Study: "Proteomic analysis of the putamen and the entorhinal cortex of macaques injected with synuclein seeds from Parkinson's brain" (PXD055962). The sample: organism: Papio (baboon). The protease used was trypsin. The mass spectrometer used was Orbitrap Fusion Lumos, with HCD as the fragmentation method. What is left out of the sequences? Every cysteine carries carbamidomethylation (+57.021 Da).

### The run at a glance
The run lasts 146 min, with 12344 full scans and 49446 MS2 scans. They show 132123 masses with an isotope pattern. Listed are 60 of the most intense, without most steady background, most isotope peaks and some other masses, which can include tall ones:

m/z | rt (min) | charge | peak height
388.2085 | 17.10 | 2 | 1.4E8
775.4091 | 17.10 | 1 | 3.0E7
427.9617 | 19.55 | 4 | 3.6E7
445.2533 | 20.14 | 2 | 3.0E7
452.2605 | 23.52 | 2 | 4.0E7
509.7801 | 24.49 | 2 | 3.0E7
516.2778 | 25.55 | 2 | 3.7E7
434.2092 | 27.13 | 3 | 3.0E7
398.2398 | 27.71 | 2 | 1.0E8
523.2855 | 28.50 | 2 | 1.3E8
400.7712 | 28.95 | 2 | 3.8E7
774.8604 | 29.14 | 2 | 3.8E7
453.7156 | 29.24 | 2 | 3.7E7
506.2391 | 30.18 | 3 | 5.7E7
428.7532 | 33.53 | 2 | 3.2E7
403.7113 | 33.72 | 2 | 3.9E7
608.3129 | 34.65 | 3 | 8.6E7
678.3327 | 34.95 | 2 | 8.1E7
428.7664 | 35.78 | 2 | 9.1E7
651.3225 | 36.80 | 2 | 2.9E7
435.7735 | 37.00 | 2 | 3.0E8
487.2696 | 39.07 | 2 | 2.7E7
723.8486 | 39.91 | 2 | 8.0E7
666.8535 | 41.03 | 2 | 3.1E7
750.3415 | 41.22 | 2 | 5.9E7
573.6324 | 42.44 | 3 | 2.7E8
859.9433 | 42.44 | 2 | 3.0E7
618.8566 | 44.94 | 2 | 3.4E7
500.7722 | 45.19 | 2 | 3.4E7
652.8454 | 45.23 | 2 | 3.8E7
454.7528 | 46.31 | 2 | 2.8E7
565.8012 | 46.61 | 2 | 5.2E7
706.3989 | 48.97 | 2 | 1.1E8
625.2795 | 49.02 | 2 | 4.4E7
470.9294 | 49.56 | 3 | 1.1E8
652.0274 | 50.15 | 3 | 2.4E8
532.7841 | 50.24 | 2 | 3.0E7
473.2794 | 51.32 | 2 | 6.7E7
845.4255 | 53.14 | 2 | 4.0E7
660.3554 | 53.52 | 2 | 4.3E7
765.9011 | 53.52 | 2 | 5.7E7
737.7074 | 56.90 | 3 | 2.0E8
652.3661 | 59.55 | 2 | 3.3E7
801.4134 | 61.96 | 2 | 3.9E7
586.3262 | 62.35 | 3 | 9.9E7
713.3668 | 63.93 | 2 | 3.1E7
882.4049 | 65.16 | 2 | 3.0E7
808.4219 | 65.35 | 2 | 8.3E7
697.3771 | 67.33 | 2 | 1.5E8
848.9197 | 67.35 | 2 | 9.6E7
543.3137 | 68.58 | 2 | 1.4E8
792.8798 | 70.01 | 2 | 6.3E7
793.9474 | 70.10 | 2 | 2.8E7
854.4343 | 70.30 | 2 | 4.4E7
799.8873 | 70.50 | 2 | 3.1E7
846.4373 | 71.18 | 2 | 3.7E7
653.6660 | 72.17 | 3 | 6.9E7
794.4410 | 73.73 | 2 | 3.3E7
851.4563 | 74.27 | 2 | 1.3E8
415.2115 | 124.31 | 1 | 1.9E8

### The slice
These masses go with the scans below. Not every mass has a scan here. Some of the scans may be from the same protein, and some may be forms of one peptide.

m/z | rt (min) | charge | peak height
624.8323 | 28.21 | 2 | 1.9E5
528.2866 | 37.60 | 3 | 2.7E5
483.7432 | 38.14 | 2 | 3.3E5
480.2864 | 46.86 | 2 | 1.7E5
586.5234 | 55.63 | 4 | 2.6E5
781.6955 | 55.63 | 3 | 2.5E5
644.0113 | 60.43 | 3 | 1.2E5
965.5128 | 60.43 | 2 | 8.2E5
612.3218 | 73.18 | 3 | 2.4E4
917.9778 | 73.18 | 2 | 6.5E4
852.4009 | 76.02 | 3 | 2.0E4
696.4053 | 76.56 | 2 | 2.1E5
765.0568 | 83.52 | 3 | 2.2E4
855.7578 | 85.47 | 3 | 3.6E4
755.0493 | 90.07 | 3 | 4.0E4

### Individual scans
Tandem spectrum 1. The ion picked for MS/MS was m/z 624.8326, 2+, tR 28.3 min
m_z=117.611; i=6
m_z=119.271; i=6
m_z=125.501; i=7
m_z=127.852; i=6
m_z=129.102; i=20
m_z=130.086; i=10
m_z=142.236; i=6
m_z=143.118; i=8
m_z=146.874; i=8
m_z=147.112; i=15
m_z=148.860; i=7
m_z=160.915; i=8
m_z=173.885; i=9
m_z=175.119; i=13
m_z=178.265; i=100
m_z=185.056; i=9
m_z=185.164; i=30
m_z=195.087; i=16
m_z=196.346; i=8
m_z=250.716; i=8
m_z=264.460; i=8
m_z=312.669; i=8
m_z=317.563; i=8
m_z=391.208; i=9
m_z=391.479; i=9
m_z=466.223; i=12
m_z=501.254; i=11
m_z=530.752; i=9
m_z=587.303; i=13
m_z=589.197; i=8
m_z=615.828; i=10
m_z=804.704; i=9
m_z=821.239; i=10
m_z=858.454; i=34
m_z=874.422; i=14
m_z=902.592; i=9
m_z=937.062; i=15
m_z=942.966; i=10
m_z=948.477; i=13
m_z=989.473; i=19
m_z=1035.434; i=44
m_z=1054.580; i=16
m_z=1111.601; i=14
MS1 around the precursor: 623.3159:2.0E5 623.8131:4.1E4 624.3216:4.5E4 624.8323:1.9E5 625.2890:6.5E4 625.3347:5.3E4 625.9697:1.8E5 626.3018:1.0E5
Peak assignments:
y1 +K: 147.11
y8: 858.45
y10 +PV: 1054.58
y11 +G: 1111.60
b2 +HG: 195.09
b4 +PV: 391.21
b10: 989.47
y1-H2O: 129.10
y1-NH3: 130.09
parent-H2O++: 615.83
Assignment: HGPVPAEATELK (prob. 0.90)

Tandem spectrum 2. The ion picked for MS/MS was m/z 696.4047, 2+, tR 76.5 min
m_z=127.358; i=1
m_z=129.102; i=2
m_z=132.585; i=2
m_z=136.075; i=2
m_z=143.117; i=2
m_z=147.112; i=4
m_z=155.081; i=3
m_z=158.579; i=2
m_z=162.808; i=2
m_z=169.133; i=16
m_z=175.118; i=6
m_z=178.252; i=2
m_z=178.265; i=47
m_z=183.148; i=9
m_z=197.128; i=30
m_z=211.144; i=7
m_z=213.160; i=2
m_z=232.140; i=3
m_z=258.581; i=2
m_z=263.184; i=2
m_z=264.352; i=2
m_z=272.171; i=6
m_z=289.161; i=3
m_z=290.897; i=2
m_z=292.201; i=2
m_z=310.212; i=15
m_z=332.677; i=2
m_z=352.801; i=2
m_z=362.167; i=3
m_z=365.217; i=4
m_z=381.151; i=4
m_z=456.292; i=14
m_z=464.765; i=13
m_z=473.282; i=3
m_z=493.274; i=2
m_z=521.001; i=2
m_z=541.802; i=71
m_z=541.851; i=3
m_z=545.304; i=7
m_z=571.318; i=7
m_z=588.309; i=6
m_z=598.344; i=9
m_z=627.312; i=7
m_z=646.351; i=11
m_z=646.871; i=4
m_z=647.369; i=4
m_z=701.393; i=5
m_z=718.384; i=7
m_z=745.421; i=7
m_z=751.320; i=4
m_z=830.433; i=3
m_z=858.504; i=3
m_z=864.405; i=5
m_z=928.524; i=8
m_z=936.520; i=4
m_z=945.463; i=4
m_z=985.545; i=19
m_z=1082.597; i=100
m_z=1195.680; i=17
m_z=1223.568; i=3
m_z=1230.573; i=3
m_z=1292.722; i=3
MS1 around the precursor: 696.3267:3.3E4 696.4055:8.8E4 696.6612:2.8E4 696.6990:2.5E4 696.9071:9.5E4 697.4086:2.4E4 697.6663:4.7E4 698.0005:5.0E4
Peak assignments:
y1 +R: 175.12
y2 +P: 272.17
y4 +AL: 456.29
y5 +D: 571.32
y6 +F: 718.38
y8 +PL: 928.52
y8++: 464.77
y9 +G: 985.55
y9++: 493.27
y10 +P: 1082.60
y10++: 541.80
y11 +L: 1195.68
y11++: 598.34
y12 +P: 1292.72
y12++: 646.87
b2 +VP: 197.13
b3 +L: 310.21
b9: 936.52
b3-H2O: 292.20
a2: 169.13
int. PG: 155.08
int. PL-CO: 183.15
int. PL: 211.14
int. PLPG: 365.22
int. PGPLFD: 627.31
y12++ iso1: 647.37
Assignment: VPLPGPLFDALPR (prob. 0.99)

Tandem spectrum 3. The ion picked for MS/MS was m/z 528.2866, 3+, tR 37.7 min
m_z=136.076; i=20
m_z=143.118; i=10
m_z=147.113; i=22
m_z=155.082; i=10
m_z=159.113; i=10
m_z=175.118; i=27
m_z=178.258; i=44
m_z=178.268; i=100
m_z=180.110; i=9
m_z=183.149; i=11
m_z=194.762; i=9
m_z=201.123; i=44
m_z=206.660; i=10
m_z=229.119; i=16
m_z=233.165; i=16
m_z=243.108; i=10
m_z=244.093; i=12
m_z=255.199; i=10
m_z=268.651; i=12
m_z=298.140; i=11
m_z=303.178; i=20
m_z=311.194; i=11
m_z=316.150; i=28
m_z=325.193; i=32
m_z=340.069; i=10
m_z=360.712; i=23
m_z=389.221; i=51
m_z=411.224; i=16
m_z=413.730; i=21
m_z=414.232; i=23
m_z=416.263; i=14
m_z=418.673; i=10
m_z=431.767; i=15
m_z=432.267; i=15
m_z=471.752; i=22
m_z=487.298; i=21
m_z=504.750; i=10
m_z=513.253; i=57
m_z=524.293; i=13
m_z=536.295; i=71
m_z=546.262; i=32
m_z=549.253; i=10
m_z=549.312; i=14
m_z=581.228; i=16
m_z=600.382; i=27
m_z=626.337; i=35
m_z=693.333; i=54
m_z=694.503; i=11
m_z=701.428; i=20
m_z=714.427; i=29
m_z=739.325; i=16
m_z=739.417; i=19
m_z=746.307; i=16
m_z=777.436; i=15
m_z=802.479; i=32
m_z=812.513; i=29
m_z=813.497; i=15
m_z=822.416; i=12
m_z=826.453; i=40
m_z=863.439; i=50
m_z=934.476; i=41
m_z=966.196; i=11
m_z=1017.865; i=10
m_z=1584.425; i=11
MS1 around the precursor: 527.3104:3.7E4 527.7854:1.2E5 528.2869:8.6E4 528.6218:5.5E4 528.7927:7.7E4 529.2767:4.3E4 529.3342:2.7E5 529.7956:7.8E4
Peak assignments:
y1 +R: 175.12
y2 +Q: 303.18
y4 +NE: 546.26
y5 +F: 693.33
y7 +GL: 863.44
y8 +A: 934.48
b4: 536.30
b4++: 268.65
b5++ +L: 325.19
b6++ +A: 360.71
b7 +G: 777.44
b7++: 389.22
Assignment: LREHLAGLFNEQR (prob. 0.99)
Apparently also in the isolation window: DLSLLSHGGR (2+, m/z 527.78): b2 229.12, b3 316.15, y5 513.25, y6 626.34, y7 739.42, y8 826.45

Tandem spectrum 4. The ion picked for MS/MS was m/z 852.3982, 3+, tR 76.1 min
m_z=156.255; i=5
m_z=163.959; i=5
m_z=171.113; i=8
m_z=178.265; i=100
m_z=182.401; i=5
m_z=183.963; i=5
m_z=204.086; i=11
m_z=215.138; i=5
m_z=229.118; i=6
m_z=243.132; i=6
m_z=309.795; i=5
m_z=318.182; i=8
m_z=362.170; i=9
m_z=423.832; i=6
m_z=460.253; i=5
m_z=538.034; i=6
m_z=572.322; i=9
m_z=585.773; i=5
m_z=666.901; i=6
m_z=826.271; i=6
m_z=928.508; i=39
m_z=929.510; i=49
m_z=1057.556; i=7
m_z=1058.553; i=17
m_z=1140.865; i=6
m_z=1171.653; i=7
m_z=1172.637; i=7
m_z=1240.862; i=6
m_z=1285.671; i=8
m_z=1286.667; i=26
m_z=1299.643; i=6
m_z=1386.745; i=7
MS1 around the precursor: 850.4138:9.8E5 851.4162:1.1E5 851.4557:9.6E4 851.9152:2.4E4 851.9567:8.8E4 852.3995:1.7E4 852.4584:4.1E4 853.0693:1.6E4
Peak assignments: nothing assigned
Assignment: no reliable match

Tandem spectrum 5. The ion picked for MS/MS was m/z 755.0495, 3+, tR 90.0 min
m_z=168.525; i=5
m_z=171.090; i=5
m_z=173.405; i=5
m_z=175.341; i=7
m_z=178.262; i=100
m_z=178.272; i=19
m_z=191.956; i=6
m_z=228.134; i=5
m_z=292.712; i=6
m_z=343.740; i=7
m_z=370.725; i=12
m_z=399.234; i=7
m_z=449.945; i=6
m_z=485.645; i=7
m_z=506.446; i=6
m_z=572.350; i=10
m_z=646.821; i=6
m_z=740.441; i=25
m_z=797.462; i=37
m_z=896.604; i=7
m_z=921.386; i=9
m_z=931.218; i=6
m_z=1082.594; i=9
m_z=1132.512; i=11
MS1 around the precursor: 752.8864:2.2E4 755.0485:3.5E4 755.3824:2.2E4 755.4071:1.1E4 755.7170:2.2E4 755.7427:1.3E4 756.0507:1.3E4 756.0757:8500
Peak assignments:
y5: 572.35
y7 +PA: 740.44
y7++: 370.73
y8 +G: 797.46
y8++: 399.23
y11 +DGL: 1082.59
b9: 921.39
int. GLG: 228.13
Assignment: LGADSQFSDFLDGLGPAQLVGR (prob. 0.60); else other (prob. 0.40)

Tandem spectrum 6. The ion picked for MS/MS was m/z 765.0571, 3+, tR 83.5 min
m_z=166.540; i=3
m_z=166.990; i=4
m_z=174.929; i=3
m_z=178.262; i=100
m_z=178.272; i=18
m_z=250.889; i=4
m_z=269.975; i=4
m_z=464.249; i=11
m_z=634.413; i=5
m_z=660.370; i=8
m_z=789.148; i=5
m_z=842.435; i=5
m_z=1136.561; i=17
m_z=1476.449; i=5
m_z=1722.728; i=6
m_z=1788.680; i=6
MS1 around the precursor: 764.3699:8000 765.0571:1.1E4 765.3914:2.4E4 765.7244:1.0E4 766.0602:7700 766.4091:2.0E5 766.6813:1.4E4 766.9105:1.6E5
Peak assignments:
y4: 464.25
y6 +PV: 660.37
y10: 1136.56
b7: 842.44
Assignment: WLDTQVVLAMPYDTPVPGYK (prob. 0.60); else other (prob. 0.40)

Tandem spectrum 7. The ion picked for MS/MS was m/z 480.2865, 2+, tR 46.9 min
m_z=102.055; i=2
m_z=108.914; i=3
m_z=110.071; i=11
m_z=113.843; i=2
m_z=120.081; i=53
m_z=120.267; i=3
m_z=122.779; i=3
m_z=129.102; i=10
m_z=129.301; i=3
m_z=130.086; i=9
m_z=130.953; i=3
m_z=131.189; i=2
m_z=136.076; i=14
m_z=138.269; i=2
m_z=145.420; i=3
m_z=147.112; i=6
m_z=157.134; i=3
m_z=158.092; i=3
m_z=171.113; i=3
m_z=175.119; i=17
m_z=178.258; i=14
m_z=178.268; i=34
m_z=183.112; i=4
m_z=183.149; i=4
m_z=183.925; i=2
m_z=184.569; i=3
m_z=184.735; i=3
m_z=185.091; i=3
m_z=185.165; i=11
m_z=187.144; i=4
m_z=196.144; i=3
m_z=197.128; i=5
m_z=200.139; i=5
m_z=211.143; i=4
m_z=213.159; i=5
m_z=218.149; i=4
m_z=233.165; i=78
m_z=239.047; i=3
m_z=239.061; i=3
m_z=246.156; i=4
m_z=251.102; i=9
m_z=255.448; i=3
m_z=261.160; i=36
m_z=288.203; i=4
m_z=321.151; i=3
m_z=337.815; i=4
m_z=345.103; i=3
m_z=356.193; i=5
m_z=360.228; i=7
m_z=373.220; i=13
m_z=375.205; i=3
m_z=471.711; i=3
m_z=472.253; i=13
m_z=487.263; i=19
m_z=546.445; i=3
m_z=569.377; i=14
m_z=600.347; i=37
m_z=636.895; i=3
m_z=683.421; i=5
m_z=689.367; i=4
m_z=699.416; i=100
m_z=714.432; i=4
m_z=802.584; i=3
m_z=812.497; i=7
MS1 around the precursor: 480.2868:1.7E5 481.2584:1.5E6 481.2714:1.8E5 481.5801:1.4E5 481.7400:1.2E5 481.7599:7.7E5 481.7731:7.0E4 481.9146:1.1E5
Peak assignments:
y1 +R: 175.12
y3 +PT: 373.22
y4 +N: 487.26
y5 +L: 600.35
y6 +V: 699.42
y7 +I: 812.50
b2 +FI: 261.16
b3 +V: 360.23
y1-NH3: 158.09
y3-NH3: 356.19
a2: 233.17
int. IV-CO: 185.17
int. IV: 213.16
imm(F): 120.08
Assignment: FIVLNPTR (prob. 0.99)

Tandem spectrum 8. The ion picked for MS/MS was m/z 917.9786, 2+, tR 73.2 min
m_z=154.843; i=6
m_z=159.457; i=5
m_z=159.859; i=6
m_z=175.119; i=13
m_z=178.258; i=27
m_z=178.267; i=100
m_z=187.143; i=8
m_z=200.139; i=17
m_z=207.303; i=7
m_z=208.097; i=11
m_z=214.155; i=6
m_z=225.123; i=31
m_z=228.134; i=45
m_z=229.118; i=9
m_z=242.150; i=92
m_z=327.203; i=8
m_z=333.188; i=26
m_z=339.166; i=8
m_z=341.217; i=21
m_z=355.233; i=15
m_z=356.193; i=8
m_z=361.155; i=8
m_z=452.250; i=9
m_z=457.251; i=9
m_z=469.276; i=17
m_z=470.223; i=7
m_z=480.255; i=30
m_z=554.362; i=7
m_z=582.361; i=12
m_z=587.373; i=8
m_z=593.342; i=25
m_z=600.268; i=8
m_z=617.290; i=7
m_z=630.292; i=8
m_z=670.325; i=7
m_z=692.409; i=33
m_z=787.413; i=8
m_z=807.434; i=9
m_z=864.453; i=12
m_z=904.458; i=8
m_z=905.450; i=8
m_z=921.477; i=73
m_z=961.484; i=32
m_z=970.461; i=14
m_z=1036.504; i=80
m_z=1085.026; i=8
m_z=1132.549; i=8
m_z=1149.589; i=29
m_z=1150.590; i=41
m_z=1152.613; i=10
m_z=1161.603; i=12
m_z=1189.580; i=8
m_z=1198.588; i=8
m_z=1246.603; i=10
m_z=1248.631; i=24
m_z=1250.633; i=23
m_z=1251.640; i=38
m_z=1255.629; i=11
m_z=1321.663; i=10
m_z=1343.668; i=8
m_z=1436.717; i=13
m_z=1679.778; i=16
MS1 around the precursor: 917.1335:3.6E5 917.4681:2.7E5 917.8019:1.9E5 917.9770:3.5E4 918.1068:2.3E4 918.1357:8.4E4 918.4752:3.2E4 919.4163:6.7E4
Peak assignments:
y1 +R: 175.12
y3 +AS: 333.19
y8: 904.46
y9 +G: 961.48
y11 +SL: 1161.60
y12 +S: 1248.63
b4: 361.16
Assignment: GMTALLSSLGAQCVIASR (prob. 0.90)
Apparently also in the isolation window: LQLNIVEMKDENATLDGGDVLFTGR (3+, m/z 916.80): b2 242.15, b3 355.23, b4 469.28, y4 480.26, b5 582.36, y5 593.34, y6 692.41, y7 807.43, y8 864.45, y9 921.48, y10 1036.50, y11 1149.59, y12 1250.63, y16 1679.78

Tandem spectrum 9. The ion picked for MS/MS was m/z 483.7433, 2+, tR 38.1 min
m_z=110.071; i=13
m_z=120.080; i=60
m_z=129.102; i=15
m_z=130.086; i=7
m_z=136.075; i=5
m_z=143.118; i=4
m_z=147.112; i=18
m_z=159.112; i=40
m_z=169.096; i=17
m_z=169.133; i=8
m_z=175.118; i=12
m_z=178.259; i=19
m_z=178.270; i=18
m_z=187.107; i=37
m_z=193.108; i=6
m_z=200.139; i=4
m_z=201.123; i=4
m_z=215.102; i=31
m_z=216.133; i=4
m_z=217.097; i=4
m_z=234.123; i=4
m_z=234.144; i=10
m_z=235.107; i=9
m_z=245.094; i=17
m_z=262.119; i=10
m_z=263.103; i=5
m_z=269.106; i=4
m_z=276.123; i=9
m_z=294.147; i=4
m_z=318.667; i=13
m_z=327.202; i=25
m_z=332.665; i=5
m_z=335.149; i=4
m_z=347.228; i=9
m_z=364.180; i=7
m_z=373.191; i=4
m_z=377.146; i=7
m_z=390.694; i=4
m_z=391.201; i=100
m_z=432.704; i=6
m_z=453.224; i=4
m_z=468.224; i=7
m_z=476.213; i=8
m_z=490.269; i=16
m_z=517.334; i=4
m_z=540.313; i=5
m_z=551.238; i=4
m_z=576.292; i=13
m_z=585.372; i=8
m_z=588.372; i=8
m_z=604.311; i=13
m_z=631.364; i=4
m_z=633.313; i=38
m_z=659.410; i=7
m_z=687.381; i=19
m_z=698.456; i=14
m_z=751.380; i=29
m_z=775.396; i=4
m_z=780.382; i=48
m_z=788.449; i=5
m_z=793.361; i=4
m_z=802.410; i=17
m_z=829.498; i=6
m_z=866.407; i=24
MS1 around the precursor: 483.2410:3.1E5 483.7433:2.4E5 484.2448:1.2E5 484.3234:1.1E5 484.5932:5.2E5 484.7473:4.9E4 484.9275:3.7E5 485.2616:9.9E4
Peak assignments:
y1 +K: 147.11
y2 +M[Oxidation]: 294.15
y3 +P: 391.20
y4 +V: 490.27
y5 +N: 604.31
y6 +F: 751.38
y7 +D: 866.41
b2 +VD: 215.10
b4 +FN: 476.21
y1-H2O: 129.10
y1-NH3: 130.09
y3-CH4SO: 327.20
y3-H2O: 373.19
y5-CH4SO: 540.31
y6-CH4SO: 687.38
y7-CH4SO: 802.41
a2: 187.11
int. DFN: 377.15
imm(F): 120.08
Assignment: VDFNVPM[Oxidation]K isolated at M+1 (prob. 0.90)

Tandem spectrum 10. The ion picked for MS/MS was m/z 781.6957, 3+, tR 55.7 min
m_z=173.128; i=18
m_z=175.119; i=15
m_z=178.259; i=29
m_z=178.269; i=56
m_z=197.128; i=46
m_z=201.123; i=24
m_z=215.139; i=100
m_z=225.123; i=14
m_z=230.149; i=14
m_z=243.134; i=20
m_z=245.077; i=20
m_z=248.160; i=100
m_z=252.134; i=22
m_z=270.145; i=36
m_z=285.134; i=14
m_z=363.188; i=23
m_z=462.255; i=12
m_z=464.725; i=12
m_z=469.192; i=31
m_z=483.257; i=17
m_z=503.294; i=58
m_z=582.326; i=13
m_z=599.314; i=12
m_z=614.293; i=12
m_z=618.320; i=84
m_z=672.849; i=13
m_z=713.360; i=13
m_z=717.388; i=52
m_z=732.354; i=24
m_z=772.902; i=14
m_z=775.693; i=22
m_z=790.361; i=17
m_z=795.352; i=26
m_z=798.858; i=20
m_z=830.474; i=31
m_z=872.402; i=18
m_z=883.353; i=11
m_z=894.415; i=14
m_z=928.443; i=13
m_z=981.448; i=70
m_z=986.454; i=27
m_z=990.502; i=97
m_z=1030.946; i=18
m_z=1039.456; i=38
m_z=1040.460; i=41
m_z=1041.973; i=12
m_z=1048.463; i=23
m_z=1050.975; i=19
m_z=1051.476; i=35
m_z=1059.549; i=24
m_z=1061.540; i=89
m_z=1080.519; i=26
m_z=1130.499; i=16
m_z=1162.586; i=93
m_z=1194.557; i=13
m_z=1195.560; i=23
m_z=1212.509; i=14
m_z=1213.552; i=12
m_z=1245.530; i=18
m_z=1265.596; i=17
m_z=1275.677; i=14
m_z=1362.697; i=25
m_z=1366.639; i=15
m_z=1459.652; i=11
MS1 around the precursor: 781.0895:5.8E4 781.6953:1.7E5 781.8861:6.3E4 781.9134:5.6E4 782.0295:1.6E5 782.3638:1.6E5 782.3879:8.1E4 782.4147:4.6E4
Peak assignments:
y2 +TK: 248.16
y3 +D: 363.19
y4 +V: 462.26
y5 +H: 599.31
y6 +N: 713.36
y8 +NT: 928.44
y8++: 464.73
y10 +SD: 1130.50
y11 +D: 1245.53
y13 +TI: 1459.65
y14++ +H: 798.86
y15++ +F: 872.40
y17++ +DL: 986.45
y18++ +E: 1050.98
b2 +EL: 243.13
b10: 1213.55
b18++: 1048.46
y2-H2O: 230.15
y14-NH3++: 790.36
y18-H2O++: 1041.97
b2-H2O: 225.12
b4-H2O: 469.19
b9-H2O: 1080.52
b10-H2O: 1195.56
b18-H2O++: 1039.46
a2: 215.14
parent-H2O+++: 775.69
y18++ iso1: 1051.48
Assignment: ELEDLFHTIDSDNTNHVDTK (prob. 0.99)
Apparently also in the isolation window: VTSLTACLVDQSLR (2+, m/z 781.91): y1 175.12, b2 201.12, y4 503.29, y5 618.32, y6 717.39, y7 830.47, y8 990.50, y9 1061.54, y10 1162.59, y11 1275.68, y12 1362.70

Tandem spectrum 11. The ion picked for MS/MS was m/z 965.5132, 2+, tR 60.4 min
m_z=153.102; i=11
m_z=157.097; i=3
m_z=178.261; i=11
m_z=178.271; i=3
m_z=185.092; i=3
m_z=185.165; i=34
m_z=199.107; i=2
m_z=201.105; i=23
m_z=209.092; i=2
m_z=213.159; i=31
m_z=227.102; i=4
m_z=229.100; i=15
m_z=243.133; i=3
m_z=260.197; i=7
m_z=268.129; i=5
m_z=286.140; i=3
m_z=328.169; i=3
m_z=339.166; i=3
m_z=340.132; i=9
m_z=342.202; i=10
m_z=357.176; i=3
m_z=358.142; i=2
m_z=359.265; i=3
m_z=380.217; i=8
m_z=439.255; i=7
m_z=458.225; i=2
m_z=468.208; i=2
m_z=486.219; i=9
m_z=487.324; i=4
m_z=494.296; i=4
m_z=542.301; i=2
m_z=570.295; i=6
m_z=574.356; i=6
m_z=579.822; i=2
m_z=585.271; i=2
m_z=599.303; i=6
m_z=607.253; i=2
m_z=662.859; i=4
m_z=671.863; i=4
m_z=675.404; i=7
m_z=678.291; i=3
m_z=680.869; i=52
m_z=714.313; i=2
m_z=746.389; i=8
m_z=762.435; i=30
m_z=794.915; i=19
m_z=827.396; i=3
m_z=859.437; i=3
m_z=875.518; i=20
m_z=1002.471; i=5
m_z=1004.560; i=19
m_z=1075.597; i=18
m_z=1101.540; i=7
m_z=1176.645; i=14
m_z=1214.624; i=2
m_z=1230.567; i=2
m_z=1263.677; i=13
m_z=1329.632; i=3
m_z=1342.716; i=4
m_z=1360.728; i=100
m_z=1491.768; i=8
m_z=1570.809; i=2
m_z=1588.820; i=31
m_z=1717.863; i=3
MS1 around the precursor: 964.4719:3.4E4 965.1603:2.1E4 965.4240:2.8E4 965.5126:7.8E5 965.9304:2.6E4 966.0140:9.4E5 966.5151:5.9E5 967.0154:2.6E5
Peak assignments:
y2 +LK: 260.20
y3 +V: 359.27
y5 +GA: 487.32
y6 +S: 574.36
y7 +T: 675.40
y8 +S: 762.44
y9 +I: 875.52
y10 +E: 1004.56
y11 +A: 1075.60
y12 +T: 1176.65
y13 +S: 1263.68
y14 +P: 1360.73
y14++: 680.87
y15 +M: 1491.77
y15++: 746.39
y16 +P: 1588.82
y16++: 794.92
y17 +E: 1717.86
y17++: 859.44
b2 +VL: 213.16
b3 +E: 342.20
b4 +P: 439.26
b5 +M: 570.30
y12-H2O++: 579.82
y14-H2O: 1342.72
y14-H2O++: 671.86
y16-H2O: 1570.81
a2: 185.17
a5: 542.30
int. PS-CO: 157.10
int. PS: 185.09
int. EP-CO: 199.11
int. PM-CO: 201.11
int. EP-H2O: 209.09
int. EP: 227.10
int. PM: 229.10
int. LE: 243.13
int. PST-H2O: 268.13
int. PST: 286.14
int. EPM-H2O: 340.13
int. PSTA: 357.18
int. EPM: 358.14
int. PSTAE: 486.22
int. PMPSTA: 585.27
int. PSTAEI: 599.30
Assignment: VLEPMPSTAEISTSGAVLK (prob. 0.99)

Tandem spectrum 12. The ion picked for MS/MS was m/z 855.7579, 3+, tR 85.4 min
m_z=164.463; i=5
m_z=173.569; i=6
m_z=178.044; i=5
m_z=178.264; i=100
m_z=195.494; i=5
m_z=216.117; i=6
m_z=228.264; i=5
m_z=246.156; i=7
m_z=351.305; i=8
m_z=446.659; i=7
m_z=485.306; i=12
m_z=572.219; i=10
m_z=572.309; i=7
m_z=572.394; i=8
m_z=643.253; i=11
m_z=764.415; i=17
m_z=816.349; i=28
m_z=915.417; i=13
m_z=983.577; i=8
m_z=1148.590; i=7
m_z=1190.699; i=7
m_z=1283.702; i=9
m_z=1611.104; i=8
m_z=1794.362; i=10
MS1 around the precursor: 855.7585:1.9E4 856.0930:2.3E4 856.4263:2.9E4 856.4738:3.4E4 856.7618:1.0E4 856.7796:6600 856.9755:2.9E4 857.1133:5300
Peak assignments:
y2 +AR: 246.16
y7: 816.35
y8 +V: 915.42
Assignment: VLPAQATEYAFAFIQVPQDDDAR (prob. 0.60); else other (prob. 0.40)

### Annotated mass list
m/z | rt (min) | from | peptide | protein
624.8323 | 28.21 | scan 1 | HGPVPAEATELK | RIMS1
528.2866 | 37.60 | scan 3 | LREHLAGLFNEQR | HYOU1
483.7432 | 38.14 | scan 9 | VDFNVPM[Oxidation]K isolated at M+1 | Phosphoglycerate kinase (A0A2I3MH89)
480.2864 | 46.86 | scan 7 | FIVLNPTR | PALS2
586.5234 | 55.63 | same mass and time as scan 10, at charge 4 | ELEDLFHTIDSDNTNHVDTK | NECAB2
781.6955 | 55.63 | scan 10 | ELEDLFHTIDSDNTNHVDTK | NECAB2
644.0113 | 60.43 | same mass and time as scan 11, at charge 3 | VLEPMPSTAEISTSGAVLK | CNTN1
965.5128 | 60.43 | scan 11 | VLEPMPSTAEISTSGAVLK | CNTN1
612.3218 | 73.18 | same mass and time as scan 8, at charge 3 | GMTALLSSLGAQCVIASR | DECR1
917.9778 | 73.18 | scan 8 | GMTALLSSLGAQCVIASR | DECR1
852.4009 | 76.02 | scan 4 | unknown | -
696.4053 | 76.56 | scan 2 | VPLPGPLFDALPR | INPP4A
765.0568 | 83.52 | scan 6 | WLDTQVVLAMPYDTPVPGYK (uncertain) | PYGB, if the peptide is right
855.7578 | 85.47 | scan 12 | VLPAQATEYAFAFIQVPQDDDAR (uncertain) | SND1, if the peptide is right
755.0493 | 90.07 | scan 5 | LGADSQFSDFLDGLGPAQLVGR (uncertain) | RIMS1, if the peptide is right